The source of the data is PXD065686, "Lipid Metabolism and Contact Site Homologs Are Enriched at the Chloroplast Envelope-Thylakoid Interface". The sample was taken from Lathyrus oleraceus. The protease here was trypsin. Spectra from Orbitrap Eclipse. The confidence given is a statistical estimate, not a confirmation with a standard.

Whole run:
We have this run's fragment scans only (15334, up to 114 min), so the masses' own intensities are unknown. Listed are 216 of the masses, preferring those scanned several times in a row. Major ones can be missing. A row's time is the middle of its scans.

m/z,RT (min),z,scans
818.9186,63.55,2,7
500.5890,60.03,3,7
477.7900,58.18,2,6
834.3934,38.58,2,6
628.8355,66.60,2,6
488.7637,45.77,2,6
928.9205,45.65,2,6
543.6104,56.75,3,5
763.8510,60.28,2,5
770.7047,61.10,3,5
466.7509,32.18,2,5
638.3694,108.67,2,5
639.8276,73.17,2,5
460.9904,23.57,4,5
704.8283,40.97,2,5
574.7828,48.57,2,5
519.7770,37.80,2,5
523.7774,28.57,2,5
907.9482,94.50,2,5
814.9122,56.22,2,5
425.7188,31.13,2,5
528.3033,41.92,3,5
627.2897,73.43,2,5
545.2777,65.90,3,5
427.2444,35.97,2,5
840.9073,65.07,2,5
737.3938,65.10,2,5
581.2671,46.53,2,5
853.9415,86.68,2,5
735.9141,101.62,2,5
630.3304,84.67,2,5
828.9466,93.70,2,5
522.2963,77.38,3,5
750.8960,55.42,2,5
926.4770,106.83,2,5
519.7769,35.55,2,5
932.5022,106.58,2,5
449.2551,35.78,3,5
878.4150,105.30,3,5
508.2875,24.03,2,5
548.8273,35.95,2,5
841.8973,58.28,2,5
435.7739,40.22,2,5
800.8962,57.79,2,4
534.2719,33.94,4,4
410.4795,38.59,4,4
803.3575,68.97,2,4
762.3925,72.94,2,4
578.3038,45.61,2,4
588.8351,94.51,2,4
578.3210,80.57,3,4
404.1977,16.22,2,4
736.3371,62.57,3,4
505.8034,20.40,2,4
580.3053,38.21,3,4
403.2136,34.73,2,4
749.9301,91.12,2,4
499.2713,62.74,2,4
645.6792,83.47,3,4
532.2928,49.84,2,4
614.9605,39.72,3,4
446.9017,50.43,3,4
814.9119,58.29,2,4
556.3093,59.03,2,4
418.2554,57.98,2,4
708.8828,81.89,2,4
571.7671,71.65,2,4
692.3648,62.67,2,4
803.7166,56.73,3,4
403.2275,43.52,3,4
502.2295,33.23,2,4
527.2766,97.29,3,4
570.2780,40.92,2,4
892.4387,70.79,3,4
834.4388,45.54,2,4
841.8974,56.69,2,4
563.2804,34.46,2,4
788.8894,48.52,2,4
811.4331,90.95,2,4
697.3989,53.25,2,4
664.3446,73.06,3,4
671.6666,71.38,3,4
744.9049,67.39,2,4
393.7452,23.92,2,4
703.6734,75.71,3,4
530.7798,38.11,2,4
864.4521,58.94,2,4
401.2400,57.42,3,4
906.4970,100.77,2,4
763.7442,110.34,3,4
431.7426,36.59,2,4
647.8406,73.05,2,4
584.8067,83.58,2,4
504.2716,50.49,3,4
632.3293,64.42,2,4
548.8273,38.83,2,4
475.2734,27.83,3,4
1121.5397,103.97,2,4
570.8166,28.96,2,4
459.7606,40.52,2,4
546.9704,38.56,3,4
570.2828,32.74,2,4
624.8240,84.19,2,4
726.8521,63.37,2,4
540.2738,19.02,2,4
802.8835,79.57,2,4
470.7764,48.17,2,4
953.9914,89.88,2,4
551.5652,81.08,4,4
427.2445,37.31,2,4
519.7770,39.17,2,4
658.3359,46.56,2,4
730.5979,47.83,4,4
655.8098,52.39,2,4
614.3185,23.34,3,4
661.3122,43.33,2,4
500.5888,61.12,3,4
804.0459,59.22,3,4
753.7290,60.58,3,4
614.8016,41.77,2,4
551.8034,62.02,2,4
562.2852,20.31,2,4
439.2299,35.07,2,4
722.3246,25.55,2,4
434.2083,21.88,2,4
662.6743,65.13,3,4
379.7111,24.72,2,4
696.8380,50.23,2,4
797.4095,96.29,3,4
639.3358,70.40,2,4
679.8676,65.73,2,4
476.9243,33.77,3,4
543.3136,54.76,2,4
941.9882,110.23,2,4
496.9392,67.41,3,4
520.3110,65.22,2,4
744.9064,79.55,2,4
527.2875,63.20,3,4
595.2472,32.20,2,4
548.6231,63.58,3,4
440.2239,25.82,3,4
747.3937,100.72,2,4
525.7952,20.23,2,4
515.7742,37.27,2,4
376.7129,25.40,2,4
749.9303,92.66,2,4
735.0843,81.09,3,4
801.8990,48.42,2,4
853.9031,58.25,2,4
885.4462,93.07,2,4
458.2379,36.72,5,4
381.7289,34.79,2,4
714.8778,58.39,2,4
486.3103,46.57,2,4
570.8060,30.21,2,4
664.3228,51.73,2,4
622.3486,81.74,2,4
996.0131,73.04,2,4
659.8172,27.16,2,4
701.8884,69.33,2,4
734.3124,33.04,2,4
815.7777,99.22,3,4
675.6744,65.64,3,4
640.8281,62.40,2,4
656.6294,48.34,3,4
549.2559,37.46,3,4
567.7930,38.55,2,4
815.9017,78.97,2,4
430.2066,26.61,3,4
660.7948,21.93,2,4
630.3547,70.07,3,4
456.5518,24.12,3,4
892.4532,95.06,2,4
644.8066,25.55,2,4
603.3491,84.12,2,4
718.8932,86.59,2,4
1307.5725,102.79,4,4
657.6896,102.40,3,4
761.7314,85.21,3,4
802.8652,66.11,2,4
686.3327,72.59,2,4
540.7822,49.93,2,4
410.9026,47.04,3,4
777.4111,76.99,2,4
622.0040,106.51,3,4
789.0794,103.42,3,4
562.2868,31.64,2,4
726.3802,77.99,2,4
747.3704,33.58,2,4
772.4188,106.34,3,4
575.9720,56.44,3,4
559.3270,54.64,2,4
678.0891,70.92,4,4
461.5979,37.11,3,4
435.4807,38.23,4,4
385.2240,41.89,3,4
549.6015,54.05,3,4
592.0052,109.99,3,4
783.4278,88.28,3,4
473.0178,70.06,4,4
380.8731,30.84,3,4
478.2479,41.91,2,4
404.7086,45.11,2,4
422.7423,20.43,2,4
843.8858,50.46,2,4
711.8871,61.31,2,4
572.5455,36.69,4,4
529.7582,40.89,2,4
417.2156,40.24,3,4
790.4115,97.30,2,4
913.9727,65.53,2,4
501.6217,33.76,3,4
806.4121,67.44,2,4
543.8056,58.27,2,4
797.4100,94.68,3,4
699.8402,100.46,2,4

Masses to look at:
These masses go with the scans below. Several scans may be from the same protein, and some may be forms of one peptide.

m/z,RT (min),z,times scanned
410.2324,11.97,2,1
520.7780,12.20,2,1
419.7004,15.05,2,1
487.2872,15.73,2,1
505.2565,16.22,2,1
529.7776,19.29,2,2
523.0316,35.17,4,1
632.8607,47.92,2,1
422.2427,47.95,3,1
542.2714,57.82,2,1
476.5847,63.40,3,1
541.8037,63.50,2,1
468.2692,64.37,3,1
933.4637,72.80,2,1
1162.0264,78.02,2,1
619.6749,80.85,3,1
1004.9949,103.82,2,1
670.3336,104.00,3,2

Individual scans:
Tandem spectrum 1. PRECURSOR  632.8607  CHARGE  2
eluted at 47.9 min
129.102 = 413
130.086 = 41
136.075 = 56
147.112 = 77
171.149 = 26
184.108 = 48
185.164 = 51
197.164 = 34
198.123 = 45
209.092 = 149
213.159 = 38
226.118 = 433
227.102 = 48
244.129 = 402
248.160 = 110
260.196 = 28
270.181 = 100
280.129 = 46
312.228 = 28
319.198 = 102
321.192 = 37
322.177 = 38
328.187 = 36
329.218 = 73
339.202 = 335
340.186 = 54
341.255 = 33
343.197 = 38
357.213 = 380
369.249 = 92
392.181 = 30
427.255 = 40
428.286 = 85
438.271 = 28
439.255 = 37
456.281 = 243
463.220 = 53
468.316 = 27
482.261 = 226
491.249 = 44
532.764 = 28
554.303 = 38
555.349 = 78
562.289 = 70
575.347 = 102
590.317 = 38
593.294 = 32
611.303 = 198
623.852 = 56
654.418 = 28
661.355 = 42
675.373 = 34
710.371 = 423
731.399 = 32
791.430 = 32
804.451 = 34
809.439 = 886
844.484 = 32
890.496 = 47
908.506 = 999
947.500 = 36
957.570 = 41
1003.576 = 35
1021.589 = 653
Ions assigned: 147.112: y1, 248.160: y2, 319.198: y3, 482.261: y4, 611.303: y5, 710.371: y6, 809.439: y7, 908.506: y8, 1021.589: y9, 575.347: y10++, 244.129: b2, 357.213: b3, 456.281: b4, 555.349: b5, 654.418: b6, 129.102: y1-H2O, 130.086: y1-NH3, 593.294: y5-H2O, 791.430: y7-H2O, 890.496: y8-H2O, 1003.576: y9-H2O, 226.118: b2-H2O, 227.102: b2-NH3, 339.202: b3-H2O, 340.186: b3-NH3, 438.271: b4-H2O, 439.255: b4-NH3, 329.218: a3, 428.286: a4, 623.852: precursor-H2O++, 185.164: internal LV-CO, 213.159: internal LV, 312.228: internal LVV, 328.187: internal VVE, 341.255: internal KLV, 392.181: internal VEY, 427.255: internal VVVE, 463.220: internal VEYA, 491.249: internal VVEY, 136.075: imm(Y)
Peptide: DKLVVVEYATK
Reliability: 0.99
From: Thioredoxin-like protein cdsp32 (KIW84_060030, A0A9D5A4L7)

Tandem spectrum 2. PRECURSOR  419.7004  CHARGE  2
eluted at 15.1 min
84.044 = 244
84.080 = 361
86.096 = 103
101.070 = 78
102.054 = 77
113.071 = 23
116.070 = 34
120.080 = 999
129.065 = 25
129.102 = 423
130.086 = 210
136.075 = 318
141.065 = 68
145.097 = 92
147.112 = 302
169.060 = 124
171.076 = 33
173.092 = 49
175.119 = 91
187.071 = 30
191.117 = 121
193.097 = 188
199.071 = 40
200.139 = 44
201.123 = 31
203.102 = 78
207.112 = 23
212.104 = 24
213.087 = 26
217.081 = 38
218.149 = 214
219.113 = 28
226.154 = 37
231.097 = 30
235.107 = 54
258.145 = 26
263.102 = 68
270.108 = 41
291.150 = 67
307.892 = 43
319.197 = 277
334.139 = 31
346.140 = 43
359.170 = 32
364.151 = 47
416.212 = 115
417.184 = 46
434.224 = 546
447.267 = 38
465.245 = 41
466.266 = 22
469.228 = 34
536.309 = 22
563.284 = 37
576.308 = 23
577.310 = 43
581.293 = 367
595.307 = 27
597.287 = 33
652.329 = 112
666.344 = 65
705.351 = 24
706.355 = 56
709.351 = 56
Ions assigned: 147.112: y1, 218.149: y2, 319.197: y3, 434.224: y4, 581.293: y5, 291.150: y5++, 652.329: y6, 709.351: y7, 187.071: b2, 129.102: y1-H2O, 130.086: y1-NH3, 200.139: y2-H2O, 201.123: y2-NH3, 416.212: y4-H2O, 563.284: y5-H2O, 169.060: b2-H2O, 102.054: a1, 101.070: internal GA-CO, 129.065: internal GA, 145.097: internal TA-CO, 173.092: internal TA, 191.117: internal AF-CO, 199.071: internal DT-H2O, 217.081: internal DT, 219.113: internal AF, 235.107: internal FD-CO, 263.102: internal FD, 334.139: internal AFD, 346.140: internal FDT-H2O, 364.151: internal FDT, 84.044: imm(E-H2O), 84.080: imm(K-NH3), 120.080: imm(F)
Peptide: EGAFDTAK
Reliability: 0.99
From: Protein SUPPRESSOR OF QUENCHING 1 (KIW84_030628, A0A9D4XT53)

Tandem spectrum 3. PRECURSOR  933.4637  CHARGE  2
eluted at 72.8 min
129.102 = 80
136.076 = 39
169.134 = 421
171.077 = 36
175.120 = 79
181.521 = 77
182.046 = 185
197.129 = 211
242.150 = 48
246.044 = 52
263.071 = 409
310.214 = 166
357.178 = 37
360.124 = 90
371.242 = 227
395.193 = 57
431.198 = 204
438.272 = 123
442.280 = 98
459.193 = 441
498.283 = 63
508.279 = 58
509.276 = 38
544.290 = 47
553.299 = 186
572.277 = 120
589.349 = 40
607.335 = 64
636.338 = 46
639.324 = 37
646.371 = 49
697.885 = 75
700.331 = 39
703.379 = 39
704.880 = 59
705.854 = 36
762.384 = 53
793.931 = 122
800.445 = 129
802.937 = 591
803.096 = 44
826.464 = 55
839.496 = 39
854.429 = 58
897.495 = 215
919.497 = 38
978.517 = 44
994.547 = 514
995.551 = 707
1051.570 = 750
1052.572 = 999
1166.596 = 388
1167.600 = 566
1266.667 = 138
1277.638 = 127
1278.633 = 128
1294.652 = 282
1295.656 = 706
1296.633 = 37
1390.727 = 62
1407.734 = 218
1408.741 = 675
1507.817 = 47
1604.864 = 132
Ions assigned: 175.120: y1, 371.242: y3, 442.280: y4, 589.349: y5, 646.371: y6, 800.445: y8, 897.495: y9, 994.547: y10, 1051.570: y11, 1166.596: y12, 1294.652: y13, 1407.734: y14, 263.071: b2, 360.124: b3, 459.193: b4, 572.277: b5, 700.331: b6, 1277.638: y13-NH3, 639.324: y13-NH3++, 1390.727: y14-NH3, 793.931: y16-NH3++, 395.193: b4-CH4SO, 508.279: b5-CH4SO, 636.338: b6-CH4SO, 431.198: a4, 310.214: internal PVL, 357.178: internal LQD, 438.272: internal PVLQ, 553.299: internal PVLQD, 1278.633: y13-NH3 M+1
Peptide: DM[+15.9949]PVLQDGPPPGGFAPVR
Reliability: 0.99
From: NADH dehydrogenase [ubiquinone] 1 alpha subcomplex subunit 13 (KIW84_063502, A0A9D5A6W5)

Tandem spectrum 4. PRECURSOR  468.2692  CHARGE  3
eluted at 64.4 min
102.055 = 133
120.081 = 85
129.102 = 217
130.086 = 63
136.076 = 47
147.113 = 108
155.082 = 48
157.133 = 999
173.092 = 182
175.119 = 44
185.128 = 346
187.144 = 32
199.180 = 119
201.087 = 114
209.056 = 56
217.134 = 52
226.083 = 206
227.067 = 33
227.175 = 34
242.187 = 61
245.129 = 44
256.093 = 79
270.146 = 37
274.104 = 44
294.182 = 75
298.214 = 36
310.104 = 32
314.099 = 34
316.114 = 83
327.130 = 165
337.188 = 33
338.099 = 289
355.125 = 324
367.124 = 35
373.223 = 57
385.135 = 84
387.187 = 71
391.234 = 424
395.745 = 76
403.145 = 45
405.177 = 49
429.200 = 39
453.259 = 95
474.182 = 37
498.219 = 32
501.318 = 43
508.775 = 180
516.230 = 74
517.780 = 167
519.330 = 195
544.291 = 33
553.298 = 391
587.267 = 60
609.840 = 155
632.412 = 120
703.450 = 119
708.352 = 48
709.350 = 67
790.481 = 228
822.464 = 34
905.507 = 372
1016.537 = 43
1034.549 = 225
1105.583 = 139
Ions assigned: 147.113: y1, 294.182: y2, 391.234: y3, 519.330: y4, 632.412: y5, 703.450: y6, 790.481: y7, 395.745: y7++, 905.507: y8, 453.259: y8++, 1034.549: y9, 517.780: y9++, 1105.583: y10, 553.298: y10++, 609.840: y11++, 185.128: b2, 298.214: b3, 129.102: y1-H2O, 130.086: y1-NH3, 373.223: y3-H2O, 501.318: y4-H2O, 1016.537: y9-H2O, 508.775: y9-H2O++, 544.291: y10-H2O++, 157.133: a2, 173.092: internal AE-CO, 199.180: internal LL-CO, 201.087: internal AE, 217.134: internal PF-CO, 227.175: internal LL, 242.187: internal LK, 245.129: internal PF, 256.093: internal DSA-H2O, 274.104: internal DSA, 316.114: internal AED, 387.187: internal DSAL, 403.145: internal AEDS, 429.200: internal LAED, 102.055: imm(E), 120.081: imm(F)
Peptide: ALLAEDSALKPFK
Reliability: 0.99
From: Uncharacterized protein (KIW84_011557, A0A9D4VVM5)

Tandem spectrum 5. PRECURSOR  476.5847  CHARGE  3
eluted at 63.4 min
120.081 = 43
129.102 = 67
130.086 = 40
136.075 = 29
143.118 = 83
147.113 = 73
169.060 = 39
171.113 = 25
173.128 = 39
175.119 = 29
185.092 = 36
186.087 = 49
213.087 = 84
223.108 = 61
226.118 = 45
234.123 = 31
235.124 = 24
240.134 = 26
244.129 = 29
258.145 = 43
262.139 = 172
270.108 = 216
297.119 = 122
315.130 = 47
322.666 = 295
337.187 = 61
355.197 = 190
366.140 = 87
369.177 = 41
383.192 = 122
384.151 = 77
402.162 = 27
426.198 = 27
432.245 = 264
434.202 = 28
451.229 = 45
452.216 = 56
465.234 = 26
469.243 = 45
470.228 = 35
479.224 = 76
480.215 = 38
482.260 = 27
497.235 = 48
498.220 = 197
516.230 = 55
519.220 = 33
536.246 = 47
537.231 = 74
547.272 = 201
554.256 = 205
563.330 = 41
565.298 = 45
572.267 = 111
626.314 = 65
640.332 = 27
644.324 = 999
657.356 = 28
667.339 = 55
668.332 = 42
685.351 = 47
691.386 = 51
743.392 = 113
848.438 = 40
Ions assigned: 147.113: y1, 262.139: y2, 432.245: y4, 547.272: y5, 644.324: y6, 322.666: y6++, 743.392: y7, 315.130: b3, 402.162: b4, 572.267: b6, 685.351: b7, 129.102: y1-H2O, 130.086: y1-NH3, 244.129: y2-H2O, 626.314: y6-H2O, 169.060: b2-H2O, 297.119: b3-H2O, 384.151: b4-H2O, 497.235: b5-H2O, 498.220: b5-NH3, 554.256: b6-H2O, 667.339: b7-H2O, 657.356: a7, 143.118: internal IG-CO, 171.113: internal IG, 185.092: internal PD-CO, 186.087: internal GQ, 213.087: internal PD, 240.134: internal SIG-H2O, 258.145: internal SIG, 270.108: internal PDG, 369.177: internal VPDG, 383.192: internal PDGI
Peptide: EGQSIGIVPDGIDK
Reliability: 0.99
From: Ferredoxin--NADP reductase, leaf isozyme, chloroplastic (PETH, P10933)

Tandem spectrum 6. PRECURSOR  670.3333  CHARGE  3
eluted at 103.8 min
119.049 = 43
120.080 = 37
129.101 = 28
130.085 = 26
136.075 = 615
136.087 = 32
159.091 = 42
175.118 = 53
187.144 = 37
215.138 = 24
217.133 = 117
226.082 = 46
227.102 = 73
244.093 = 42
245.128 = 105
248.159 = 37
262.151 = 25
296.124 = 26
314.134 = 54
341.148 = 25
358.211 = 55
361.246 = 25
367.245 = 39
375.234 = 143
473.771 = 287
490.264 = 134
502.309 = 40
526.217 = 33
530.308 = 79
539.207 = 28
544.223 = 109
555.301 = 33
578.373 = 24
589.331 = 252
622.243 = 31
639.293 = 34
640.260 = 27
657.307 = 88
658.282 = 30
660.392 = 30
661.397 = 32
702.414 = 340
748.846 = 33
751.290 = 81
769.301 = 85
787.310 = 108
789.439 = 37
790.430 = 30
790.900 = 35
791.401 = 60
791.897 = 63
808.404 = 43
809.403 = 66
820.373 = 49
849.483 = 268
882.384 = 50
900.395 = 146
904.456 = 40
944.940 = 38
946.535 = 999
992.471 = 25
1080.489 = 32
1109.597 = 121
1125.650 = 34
Ions assigned: 175.118: y1, 262.151: y2, 375.234: y3, 490.264: y4, 589.331: y5, 702.414: y6, 849.483: y7, 946.535: y8, 473.771: y8++, 1109.597: y9, 555.301: y9++, 244.093: b2, 341.148: b3, 787.310: b7, 900.395: b8, 245.128: y2-NH3, 358.211: y3-NH3, 226.082: b2-H2O, 539.207: b5-H2O, 640.260: b6-H2O, 769.301: b7-H2O, 882.384: b8-H2O, 227.102: internal PE, 296.124: internal PES-H2O, 314.134: internal PES, 544.223: internal PESTE, 657.307: internal PESTEI, 120.080: imm(F), 136.075: imm(Y)
Peptide: ENPESTEIYPFLVDLSR
Reliability: 0.99
From: Thioredoxin-like protein cdsp32 (KIW84_060030, A0A9D5A4L7)
Apparently also in the isolation window: RPIYYDEGTRPM[+15.9949]LYDEGLEITK, charge 4, m/z 669.58; its peaks: 248.159: y2, 361.246: y3, 367.245: b3, 530.308: b4, 660.392: y6, 789.439: y7, 808.404: b6, 904.456: y8

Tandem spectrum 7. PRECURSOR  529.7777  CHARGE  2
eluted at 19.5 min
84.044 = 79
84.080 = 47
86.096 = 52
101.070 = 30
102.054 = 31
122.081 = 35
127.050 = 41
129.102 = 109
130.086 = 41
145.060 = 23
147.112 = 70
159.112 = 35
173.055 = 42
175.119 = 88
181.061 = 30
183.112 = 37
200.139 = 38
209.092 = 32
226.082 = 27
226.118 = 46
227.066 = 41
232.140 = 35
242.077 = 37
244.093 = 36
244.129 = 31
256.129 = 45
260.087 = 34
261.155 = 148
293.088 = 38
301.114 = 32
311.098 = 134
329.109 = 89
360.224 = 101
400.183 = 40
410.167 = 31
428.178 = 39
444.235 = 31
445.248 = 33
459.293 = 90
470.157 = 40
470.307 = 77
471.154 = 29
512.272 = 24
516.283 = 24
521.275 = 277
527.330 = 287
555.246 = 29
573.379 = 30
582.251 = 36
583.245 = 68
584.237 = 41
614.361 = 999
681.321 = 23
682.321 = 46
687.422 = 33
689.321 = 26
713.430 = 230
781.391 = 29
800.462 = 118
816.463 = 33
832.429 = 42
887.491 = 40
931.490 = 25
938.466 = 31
Ions assigned: 147.112: y1, 261.155: y2, 360.224: y3, 459.293: y4, 244.093: b2, 129.102: y1-H2O, 130.086: y1-NH3, 244.129: y2-NH3, 226.082: b2-H2O, 227.066: b2-NH3, 582.251: b5-H2O, 681.321: b6-H2O, 101.070: a1, 84.044: imm(E-H2O), 84.080: imm(K-NH3), 86.096: imm(L/I), 102.054: imm(E)
Peptide: QDENIVVNK
Reliability: 0.99
From: Ferredoxin--NADP reductase, leaf isozyme, chloroplastic (PETH, P10933)

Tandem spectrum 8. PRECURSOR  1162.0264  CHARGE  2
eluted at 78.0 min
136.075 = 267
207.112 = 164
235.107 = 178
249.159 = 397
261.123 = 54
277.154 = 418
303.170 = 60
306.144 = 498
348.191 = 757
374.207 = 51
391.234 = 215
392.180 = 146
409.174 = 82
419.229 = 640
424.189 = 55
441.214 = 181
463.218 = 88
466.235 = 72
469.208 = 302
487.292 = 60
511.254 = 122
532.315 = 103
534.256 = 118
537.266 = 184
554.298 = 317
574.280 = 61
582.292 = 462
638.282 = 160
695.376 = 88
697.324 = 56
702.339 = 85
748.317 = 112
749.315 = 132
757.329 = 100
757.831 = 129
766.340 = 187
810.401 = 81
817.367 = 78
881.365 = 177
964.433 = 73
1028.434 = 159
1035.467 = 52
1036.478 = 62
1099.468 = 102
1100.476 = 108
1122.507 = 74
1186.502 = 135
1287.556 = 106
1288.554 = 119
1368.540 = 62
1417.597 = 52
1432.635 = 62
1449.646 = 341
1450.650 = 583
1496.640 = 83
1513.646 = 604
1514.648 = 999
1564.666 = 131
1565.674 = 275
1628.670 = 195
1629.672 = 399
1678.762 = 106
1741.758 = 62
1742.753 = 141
Ions assigned: 409.174: y3, 638.282: y5, 766.340: y6, 881.365: y7, 1028.434: y8, 1099.468: y9, 1186.502: y10, 1287.556: y11, 1513.646: y13, 757.329: y13++, 1628.670: y14, 1741.758: y15, 277.154: b2, 348.191: b3, 419.229: b4, 582.292: b5, 695.376: b6, 810.401: b7, 574.280: y5-CH4SO, 702.339: y6-CH4SO, 749.315: y6-NH3, 817.367: y7-CH4SO, 964.433: y8-CH4SO, 1035.467: y9-CH4SO, 1122.507: y10-CH4SO, 1449.646: y13-CH4SO, 1564.666: y14-CH4SO, 249.159: a2, 391.234: a4, 554.298: a5, 207.112: internal YA-CO, 235.107: internal YA, 306.144: internal YAA, 392.180: internal YID, 463.218: internal AYID, 469.208: internal YAAY, 136.075: imm(Y), 757.831: y13++ M+1, 1036.478: y9-CH4SO M+1, 1100.476: y9 M+1, 1288.554: y11 M+1, 1450.650: y13-CH4SO M+1, 1514.648: y13 M+1
Peptide: IYAAYIDPETSAFDQTQM[+15.9949]DK
Reliability: 0.99
From: NAD(P)H-quinone oxidoreductase subunit M, chloroplastic (KIW84_052564, A0A9D5AC36)

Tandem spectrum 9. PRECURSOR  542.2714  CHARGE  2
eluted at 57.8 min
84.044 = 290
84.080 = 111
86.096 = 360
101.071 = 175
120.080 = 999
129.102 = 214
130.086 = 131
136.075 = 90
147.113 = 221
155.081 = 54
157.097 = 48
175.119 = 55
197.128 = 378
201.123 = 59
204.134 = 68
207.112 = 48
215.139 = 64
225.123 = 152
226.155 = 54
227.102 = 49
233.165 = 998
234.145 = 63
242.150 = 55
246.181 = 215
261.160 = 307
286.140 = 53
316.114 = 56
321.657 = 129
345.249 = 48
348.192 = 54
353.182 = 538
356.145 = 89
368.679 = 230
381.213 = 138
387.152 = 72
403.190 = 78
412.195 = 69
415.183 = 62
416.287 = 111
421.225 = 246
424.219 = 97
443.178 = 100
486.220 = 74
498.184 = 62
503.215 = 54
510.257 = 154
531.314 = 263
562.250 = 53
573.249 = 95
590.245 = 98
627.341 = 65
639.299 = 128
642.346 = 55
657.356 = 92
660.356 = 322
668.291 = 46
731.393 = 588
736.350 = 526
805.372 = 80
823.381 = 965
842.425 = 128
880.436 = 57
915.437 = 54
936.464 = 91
Ions assigned: 147.113: y1, 234.145: y2, 381.213: y3, 510.257: y4, 639.299: y5, 736.350: y6, 368.679: y6++, 823.381: y7, 412.195: y7++, 936.464: y8, 261.160: b2, 348.192: b3, 129.102: y1-H2O, 130.086: y1-NH3, 805.372: y7-H2O, 403.190: y7-H2O++, 233.165: a2, 201.123: internal LS, 227.102: internal PE, 356.145: internal PEE, 443.178: internal SPEE, 503.215: internal PEEF, 590.245: internal PEEFS, 84.044: imm(E-H2O), 84.080: imm(K-NH3), 86.096: imm(L/I), 120.080: imm(F)
Peptide: FLSPEEFSK
Reliability: 0.99
From: C-terminal processing peptidase (KIW84_071701, A0A9D4VIZ7)

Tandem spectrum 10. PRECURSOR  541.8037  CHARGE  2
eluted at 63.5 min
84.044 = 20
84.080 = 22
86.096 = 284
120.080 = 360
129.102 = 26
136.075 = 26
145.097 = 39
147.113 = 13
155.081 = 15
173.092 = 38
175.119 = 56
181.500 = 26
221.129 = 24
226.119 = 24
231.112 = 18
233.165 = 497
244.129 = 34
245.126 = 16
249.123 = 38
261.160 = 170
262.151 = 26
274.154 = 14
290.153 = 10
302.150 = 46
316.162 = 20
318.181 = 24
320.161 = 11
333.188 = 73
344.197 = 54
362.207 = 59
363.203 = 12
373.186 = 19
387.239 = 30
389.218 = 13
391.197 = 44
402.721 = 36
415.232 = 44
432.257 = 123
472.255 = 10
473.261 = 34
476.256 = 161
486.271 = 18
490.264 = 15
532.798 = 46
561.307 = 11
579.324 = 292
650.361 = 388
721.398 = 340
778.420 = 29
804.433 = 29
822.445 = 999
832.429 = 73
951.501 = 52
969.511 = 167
Ions assigned: 175.119: y1, 262.151: y2, 333.188: y3, 432.257: y4, 579.324: y5, 650.361: y6, 721.398: y7, 822.445: y8, 969.511: y9, 261.160: b2, 362.207: b3, 245.126: y2-NH3, 316.162: y3-NH3, 804.433: y8-H2O, 402.721: y8-H2O++, 951.501: y9-H2O, 476.256: y9-H2O++, 344.197: b3-H2O, 415.232: b4-H2O, 486.271: b5-H2O, 233.165: a2, 532.798: precursor-H2O++, 145.097: internal TA-CO, 155.081: internal TA-H2O, 173.092: internal TA, 221.129: internal FT-CO, 226.119: internal TAA-H2O, 231.112: internal FT-H2O, 244.129: internal TAA, 249.123: internal FT, 302.150: internal FTA-H2O, 318.181: internal AFV, 320.161: internal FTA, 389.218: internal AAFV, 391.197: internal FTAA, 86.096: imm(L/I), 120.080: imm(F)
Peptide: IFTAAFVASR
Reliability: 0.99
From: PsbP domain-containing protein 2 (KIW84_051923, A0A9D5ABA6)

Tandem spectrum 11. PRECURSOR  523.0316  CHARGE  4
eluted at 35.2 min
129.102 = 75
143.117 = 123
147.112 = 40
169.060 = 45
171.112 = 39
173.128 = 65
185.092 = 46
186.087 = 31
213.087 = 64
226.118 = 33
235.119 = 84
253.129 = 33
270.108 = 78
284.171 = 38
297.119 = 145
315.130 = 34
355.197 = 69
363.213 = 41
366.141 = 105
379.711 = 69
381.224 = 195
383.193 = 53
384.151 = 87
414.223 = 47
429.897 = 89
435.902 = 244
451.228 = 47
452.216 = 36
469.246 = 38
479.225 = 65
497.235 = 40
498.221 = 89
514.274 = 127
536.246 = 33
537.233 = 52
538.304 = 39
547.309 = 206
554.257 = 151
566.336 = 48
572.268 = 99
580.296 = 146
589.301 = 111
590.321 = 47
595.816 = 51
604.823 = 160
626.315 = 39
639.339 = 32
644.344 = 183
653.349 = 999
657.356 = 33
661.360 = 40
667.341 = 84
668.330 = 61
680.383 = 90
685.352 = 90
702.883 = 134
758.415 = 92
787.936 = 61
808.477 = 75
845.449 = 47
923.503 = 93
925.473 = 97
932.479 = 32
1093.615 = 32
Relative to scan 5, the neutral mass is about 661.37 Da heavier. Shared peaks include scan 5's b3, b6, b7 and y1. Shifted by that mass, divided by the ion's charge: scan 5's y2 to 923.503 (y8 here), y4 to 1093.615 (y10 here), y6++ to 653.349 (y12++ here).
Ions assigned: 147.112: y1, 284.171: y2, 381.224: y3, 566.336: y5, 680.383: y6, 808.477: y7, 923.503: y8, 1093.615: y10, 547.309: y10++, 604.823: y11++, 653.349: y12++, 435.902: y12+++, 702.883: y13++, 787.936: y15++, 315.130: b3, 572.268: b6, 685.352: b7, 129.102: y1-H2O, 363.213: y3-H2O, 538.304: y10-H2O++, 595.816: y11-H2O++, 644.344: y12-H2O++, 169.060: b2-H2O, 297.119: b3-H2O, 384.151: b4-H2O, 497.235: b5-H2O, 498.221: b5-NH3, 554.257: b6-H2O, 667.341: b7-H2O, 668.330: b7-NH3, 657.356: a7, 143.117: internal IG-CO, 171.112: internal IG, 185.092: internal PD-CO, 186.087: internal GQ, 213.087: internal PD, 235.119: internal PH, 270.108: internal PDG, 383.193: internal PDGI, 626.315: internal PDGIDK
Peptide: EGQSIGIVPDGIDKNGKPHK
Reliability: 0.99
From: Ferredoxin--NADP reductase, leaf isozyme, chloroplastic (PETH, P10933)

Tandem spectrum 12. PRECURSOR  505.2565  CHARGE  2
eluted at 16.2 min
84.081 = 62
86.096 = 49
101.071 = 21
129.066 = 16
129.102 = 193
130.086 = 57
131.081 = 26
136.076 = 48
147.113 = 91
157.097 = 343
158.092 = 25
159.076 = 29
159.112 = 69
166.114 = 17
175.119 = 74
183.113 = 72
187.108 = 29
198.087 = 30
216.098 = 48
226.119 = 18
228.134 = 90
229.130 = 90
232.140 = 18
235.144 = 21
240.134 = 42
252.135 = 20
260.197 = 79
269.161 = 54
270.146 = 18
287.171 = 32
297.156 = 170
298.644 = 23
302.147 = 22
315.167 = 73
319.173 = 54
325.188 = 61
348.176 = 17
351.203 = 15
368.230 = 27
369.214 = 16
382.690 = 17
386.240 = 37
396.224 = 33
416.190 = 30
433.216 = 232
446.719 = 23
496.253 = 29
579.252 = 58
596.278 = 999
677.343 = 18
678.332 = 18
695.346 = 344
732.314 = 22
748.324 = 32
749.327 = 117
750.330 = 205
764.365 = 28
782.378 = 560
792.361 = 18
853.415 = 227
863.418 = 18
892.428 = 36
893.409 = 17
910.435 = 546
Ions assigned: 175.119: y1, 232.140: y2, 319.173: y3, 433.216: y4, 596.278: y5, 298.644: y5++, 695.346: y6, 348.176: y6++, 782.378: y7, 853.415: y8, 910.435: y9, 157.097: b2, 228.134: b3, 315.167: b4, 158.092: y1-NH3, 302.147: y3-NH3, 416.190: y4-NH3, 579.252: y5-NH3, 764.365: y7-H2O, 382.690: y7-H2O++, 892.428: y9-H2O, 893.409: y9-NH3, 446.719: y9-H2O++, 297.156: b4-H2O, 396.224: b5-H2O, 129.102: a2, 287.171: a4, 496.253: precursor-H2O++, 101.071: internal GA-CO, 129.066: internal GA, 131.081: internal AS-CO, 159.076: internal AS, 159.112: internal SV-CO, 187.108: internal SV, 198.087: internal GAS-H2O, 216.098: internal GAS, 136.076: imm(Y)
Peptide: VGASVYNSGR
Reliability: 0.99
From: NADH dehydrogenase [ubiquinone] 1 alpha subcomplex subunit 13 (KIW84_063502, A0A9D5A6W5)

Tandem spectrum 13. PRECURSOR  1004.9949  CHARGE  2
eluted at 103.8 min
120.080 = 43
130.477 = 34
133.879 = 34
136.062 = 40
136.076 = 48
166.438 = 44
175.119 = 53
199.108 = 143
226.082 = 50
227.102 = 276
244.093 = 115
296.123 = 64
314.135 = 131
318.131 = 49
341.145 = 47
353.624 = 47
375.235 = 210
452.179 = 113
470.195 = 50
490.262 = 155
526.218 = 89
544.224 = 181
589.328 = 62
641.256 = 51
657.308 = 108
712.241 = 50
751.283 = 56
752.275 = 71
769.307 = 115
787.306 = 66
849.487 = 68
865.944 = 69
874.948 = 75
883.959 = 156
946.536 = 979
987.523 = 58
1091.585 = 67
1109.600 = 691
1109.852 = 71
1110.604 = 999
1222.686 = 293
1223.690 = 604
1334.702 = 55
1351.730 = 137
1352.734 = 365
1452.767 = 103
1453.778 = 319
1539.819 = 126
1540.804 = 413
The same neutral mass as scan 6, in a different charge state and at about the same time. Recurring here: that scan's b7, y1, y3, y4, y5, y7, y8 and y9.
Ions assigned: 175.119: y1, 375.235: y3, 490.262: y4, 589.328: y5, 849.487: y7, 946.536: y8, 1109.600: y9, 1222.686: y10, 1351.730: y11, 1452.767: y12, 1539.819: y13, 244.093: b2, 341.145: b3, 470.195: b4, 787.306: b7, 1091.585: y9-H2O, 1334.702: y11-NH3, 874.948: y15-NH3++, 226.082: b2-H2O, 452.179: b4-H2O, 769.307: b7-H2O, 199.108: internal PE-CO, 227.102: internal PE, 296.123: internal PES-H2O, 314.135: internal PES, 318.131: internal EST, 544.224: internal PESTE, 657.308: internal PESTEI, 120.080: imm(F), 136.076: imm(Y)
Peptide: ENPESTEIYPFLVDLSR
Reliability: 0.99
From: Thioredoxin-like protein cdsp32 (KIW84_060030, A0A9D5A4L7)

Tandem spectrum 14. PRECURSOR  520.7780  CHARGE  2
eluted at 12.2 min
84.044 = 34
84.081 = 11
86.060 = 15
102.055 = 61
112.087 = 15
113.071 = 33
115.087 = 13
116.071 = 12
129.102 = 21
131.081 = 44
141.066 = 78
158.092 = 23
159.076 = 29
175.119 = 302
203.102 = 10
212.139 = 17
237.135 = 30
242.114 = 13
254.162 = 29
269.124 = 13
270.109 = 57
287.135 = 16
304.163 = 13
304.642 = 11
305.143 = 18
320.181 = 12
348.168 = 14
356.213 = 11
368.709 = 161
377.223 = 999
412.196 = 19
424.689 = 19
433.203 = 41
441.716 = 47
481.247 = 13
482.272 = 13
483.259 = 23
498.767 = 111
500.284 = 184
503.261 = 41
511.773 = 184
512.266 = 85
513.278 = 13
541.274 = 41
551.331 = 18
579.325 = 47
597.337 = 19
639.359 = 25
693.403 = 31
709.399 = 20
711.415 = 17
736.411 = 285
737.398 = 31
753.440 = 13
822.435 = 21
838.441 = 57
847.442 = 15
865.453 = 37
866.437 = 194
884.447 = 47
Ions assigned: 175.119: y1, 304.163: y2, 500.284: y4, 753.440: y6, 377.223: y6++, 159.076: b2, 541.274: b5, 737.398: b7, 866.437: b8, 158.092: y1-NH3, 287.135: y2-NH3, 482.272: y4-H2O, 483.259: y4-NH3, 639.359: y5-NH3, 320.181: y5-NH3++, 736.411: y6-NH3, 368.709: y6-NH3++, 865.453: y7-NH3, 141.066: b2-H2O, 270.109: b3-H2O, 131.081: a2, 513.278: a5, 709.399: a7, 838.441: a8, 511.773: precursor-H2O++, 512.266: precursor-NH3++, 254.162: internal PR, 579.325: internal PRPVE, 84.044: imm(E-H2O), 102.055: imm(E), 112.087: imm(R-NH3)
Peptide: GTEPRPVER
Reliability: 0.99
From: NAD(P)H-quinone oxidoreductase subunit M, chloroplastic (KIW84_052564, A0A9D5AC36)

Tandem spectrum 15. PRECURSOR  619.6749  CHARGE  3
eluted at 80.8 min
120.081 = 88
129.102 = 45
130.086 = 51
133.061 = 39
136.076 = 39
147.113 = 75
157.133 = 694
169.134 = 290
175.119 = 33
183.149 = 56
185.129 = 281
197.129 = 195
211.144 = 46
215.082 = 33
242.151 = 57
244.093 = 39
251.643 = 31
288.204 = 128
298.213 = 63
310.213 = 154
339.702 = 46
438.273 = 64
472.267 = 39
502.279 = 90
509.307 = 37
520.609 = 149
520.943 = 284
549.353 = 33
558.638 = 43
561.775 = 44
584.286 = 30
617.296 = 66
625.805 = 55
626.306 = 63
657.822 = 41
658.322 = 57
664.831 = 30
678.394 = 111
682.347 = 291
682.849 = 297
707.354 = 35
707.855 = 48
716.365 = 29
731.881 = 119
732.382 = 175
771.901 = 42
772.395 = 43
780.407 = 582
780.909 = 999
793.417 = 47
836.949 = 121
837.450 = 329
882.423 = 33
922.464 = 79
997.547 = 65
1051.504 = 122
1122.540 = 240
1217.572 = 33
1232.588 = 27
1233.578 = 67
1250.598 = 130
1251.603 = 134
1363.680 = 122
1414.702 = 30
Ions assigned: 147.113: y1, 197.129: y3++, 549.353: y4, 678.394: y5, 339.702: y5++, 793.417: y6, 922.464: y7, 1051.504: y8, 1122.540: y9, 561.775: y9++, 1250.598: y10, 625.805: y10++, 1363.680: y11, 682.347: y11++, 731.881: y12++, 780.407: y13++, 520.609: y13+++, 836.949: y14++, 185.129: b2, 298.213: b3, 129.102: y1-H2O, 130.086: y1-NH3, 1232.588: y10-H2O, 1233.578: y10-NH3, 617.296: y10-NH3++, 771.901: y13-NH3++, 157.133: a2, 183.149: internal LP-CO, 211.144: internal LP, 242.151: internal LQ, 310.213: internal LPV, 438.273: internal PVLQ, 509.307: internal PVLQA, 120.081: imm(F), 626.306: y10++ M+1, 682.849: y11++ M+1, 732.382: y12++ M+1, 780.909: y13++ M+1, 1251.603: y10 M+1
Peptide: AILPVLQAEEDERFVK
Reliability: 0.99
From: NADH dehydrogenase [ubiquinone] 1 alpha subcomplex subunit 13 (KIW84_063502, A0A9D5A6W5)

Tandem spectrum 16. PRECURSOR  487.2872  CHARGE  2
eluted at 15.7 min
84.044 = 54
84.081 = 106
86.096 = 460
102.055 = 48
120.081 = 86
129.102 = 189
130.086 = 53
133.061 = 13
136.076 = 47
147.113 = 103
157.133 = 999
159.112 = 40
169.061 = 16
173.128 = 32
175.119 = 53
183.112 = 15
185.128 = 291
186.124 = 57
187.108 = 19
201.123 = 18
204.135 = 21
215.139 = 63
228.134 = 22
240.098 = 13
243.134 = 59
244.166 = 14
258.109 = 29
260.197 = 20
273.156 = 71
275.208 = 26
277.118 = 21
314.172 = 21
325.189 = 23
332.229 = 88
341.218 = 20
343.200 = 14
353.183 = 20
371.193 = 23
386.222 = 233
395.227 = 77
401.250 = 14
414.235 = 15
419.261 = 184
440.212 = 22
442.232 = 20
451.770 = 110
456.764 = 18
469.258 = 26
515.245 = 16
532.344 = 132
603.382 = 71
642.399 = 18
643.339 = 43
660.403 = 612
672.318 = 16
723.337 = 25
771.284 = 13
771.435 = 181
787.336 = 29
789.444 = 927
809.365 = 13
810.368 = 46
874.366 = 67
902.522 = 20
Ions assigned: 147.113: y1, 275.208: y2, 332.229: y3, 419.261: y4, 532.344: y5, 603.382: y6, 660.403: y7, 789.444: y8, 395.227: y8++, 902.522: y9, 451.770: y9++, 185.128: b2, 314.172: b3, 371.193: b4, 442.232: b5, 414.235: b9++, 129.102: y1-H2O, 130.086: y1-NH3, 401.250: y4-H2O, 642.399: y7-H2O, 771.435: y8-H2O, 386.222: y8-H2O++, 353.183: b4-H2O, 157.133: a2, 343.200: a4, 173.128: internal LS-CO, 183.112: internal LS-H2O, 186.124: internal GK, 201.123: internal LS, 215.139: internal LE-CO, 240.098: internal EGA-H2O, 243.134: internal LE, 258.109: internal EGA, 273.156: internal SGK, 84.044: imm(E-H2O), 84.081: imm(K-NH3), 86.096: imm(L/I), 102.055: imm(E)
Peptide: ALEGALSGKK
Reliability: 0.99
From: Uncharacterized protein (KIW84_040119, A0A9D4X670)

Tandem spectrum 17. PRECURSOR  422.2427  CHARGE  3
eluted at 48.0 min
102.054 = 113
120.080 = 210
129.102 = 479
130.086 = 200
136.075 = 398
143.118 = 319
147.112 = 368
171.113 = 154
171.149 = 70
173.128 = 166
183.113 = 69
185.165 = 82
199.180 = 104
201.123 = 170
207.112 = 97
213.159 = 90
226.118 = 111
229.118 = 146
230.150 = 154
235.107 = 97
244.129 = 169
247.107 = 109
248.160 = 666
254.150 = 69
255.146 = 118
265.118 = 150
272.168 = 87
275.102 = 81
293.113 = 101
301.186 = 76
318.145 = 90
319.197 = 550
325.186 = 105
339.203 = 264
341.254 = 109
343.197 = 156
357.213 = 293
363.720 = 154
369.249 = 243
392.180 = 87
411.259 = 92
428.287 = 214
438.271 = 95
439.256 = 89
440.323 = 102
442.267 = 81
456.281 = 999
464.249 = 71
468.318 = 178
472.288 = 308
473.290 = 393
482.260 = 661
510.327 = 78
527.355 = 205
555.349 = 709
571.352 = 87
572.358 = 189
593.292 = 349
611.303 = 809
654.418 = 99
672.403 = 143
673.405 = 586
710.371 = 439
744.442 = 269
The same neutral mass as scan 1, at another charge and at about the same time. Recurring here: scan 1's b5, b6, y1, y2, y3, y4, y5 and y6.
Ions assigned: 147.112: y1, 248.160: y2, 319.197: y3, 482.260: y4, 611.303: y5, 710.371: y6, 244.129: b2, 357.213: b3, 456.281: b4, 555.349: b5, 654.418: b6, 129.102: y1-H2O, 130.086: y1-NH3, 230.150: y2-H2O, 301.186: y3-H2O, 464.249: y4-H2O, 593.292: y5-H2O, 226.118: b2-H2O, 339.203: b3-H2O, 438.271: b4-H2O, 439.256: b4-NH3, 428.287: a4, 527.355: a5, 185.165: internal LV-CO, 201.123: internal VE-CO, 207.112: internal YA-CO, 213.159: internal LV, 229.118: internal VE, 235.107: internal YA, 265.118: internal EY-CO, 275.102: internal EY-H2O, 293.113: internal EY, 341.254: internal KLV, 392.180: internal VEY, 440.323: internal KLVV, 102.054: imm(E), 136.075: imm(Y)
Peptide: DKLVVVEYATK
Reliability: 0.99
From: Thioredoxin-like protein cdsp32 (KIW84_060030, A0A9D5A4L7)

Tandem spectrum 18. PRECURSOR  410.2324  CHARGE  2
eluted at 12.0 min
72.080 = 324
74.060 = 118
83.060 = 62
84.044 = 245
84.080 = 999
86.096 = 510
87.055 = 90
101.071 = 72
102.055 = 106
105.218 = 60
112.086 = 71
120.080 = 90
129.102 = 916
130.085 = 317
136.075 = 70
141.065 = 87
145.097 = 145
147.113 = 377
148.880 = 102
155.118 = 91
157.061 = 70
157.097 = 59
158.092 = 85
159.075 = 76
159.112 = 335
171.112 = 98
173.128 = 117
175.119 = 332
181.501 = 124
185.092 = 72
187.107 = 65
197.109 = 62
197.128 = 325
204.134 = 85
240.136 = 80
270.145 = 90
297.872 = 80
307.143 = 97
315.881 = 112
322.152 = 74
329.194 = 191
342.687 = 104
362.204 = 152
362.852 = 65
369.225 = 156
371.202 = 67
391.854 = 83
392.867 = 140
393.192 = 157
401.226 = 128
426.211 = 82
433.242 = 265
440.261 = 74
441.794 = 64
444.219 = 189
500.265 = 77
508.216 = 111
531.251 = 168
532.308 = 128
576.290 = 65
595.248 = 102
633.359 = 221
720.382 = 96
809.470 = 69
Ions assigned: 147.113: y1, 204.134: y2, 362.204: y4, 433.242: y5, 532.308: y6, 633.359: y7, 720.382: y8, 187.107: b2, 129.102: y1-H2O, 130.085: y1-NH3, 270.145: b3-H2O, 159.112: a2, 401.226: precursor-H2O++, 72.080: imm(V), 74.060: imm(T), 84.080: imm(K-NH3)
Peptide: VSTVAGTGK
Reliability: 0.99
From: Protein SUPPRESSOR OF QUENCHING 1 (KIW84_030628, A0A9D4XT53)

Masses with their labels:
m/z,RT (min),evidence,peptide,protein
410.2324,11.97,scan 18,VSTVAGTGK,Protein SUPPRESSOR OF QUENCHING 1 (A0A9D4XT53)
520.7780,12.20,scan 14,GTEPRPVER,"NAD(P)H-quinone oxidoreductase subunit M, chloroplastic (A0A9D5AC36)"
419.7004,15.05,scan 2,EGAFDTAK,Protein SUPPRESSOR OF QUENCHING 1 (A0A9D4XT53)
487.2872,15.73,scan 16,ALEGALSGKK,Uncharacterized protein (A0A9D4X670)
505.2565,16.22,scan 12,VGASVYNSGR,NADH dehydrogenase [ubiquinone] 1 alpha subcomplex subunit 13 (A0A9D5A6W5)
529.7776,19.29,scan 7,QDENIVVNK,PETH
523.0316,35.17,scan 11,EGQSIGIVPDGIDKNGKPHK,PETH
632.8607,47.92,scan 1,DKLVVVEYATK,Thioredoxin-like protein cdsp32 (A0A9D5A4L7)
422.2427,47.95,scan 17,DKLVVVEYATK,Thioredoxin-like protein cdsp32 (A0A9D5A4L7)
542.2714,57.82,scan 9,FLSPEEFSK,C-terminal processing peptidase (A0A9D4VIZ7)
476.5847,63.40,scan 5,EGQSIGIVPDGIDK,PETH
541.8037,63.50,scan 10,IFTAAFVASR,PsbP domain-containing protein 2 (A0A9D5ABA6)
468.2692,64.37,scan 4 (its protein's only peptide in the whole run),ALLAEDSALKPFK,Uncharacterized protein (A0A9D4VVM5) (rests on one peptide)
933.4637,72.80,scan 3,DM[+15.9949]PVLQDGPPPGGFAPVR,NADH dehydrogenase [ubiquinone] 1 alpha subcomplex subunit 13 (A0A9D5A6W5)
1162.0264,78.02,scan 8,IYAAYIDPETSAFDQTQM[+15.9949]DK,"NAD(P)H-quinone oxidoreductase subunit M, chloroplastic (A0A9D5AC36)"
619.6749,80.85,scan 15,AILPVLQAEEDERFVK,NADH dehydrogenase [ubiquinone] 1 alpha subcomplex subunit 13 (A0A9D5A6W5)
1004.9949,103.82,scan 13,ENPESTEIYPFLVDLSR,Thioredoxin-like protein cdsp32 (A0A9D5A4L7)
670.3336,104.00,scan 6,ENPESTEIYPFLVDLSR,Thioredoxin-like protein cdsp32 (A0A9D5A4L7)

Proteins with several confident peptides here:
- Scans 1, 6, 13 and 17: 2 peptides of Thioredoxin-like protein cdsp32 (KIW84_060030, A0A9D5A4L7). These scans cover residues 88-115 of its 179 residues.
- Scans 2 and 18: 2 peptides of Protein SUPPRESSOR OF QUENCHING 1 (KIW84_030628, A0A9D4XT53). These scans cover residues 920-928 and 1108-1115 of its 1139 residues.
- Scans 3, 12 and 15: 3 peptides of NADH dehydrogenase [ubiquinone] 1 alpha subcomplex subunit 13 (KIW84_063502, A0A9D5A6W5). These scans cover residues 17-34, 84-99 and 120-129 of its 143 residues.
- Scans 5, 7 and 11: 3 peptides of Ferredoxin--NADP reductase, leaf isozyme, chloroplastic (PETH, P10933). These scans cover residues 69-77 and 118-137 of its 360 residues.
- Scans 8 and 14: 2 peptides of NAD(P)H-quinone oxidoreductase subunit M, chloroplastic (KIW84_052564, A0A9D5AC36). These scans cover residues 67-75 and 102-121 of its 214 residues.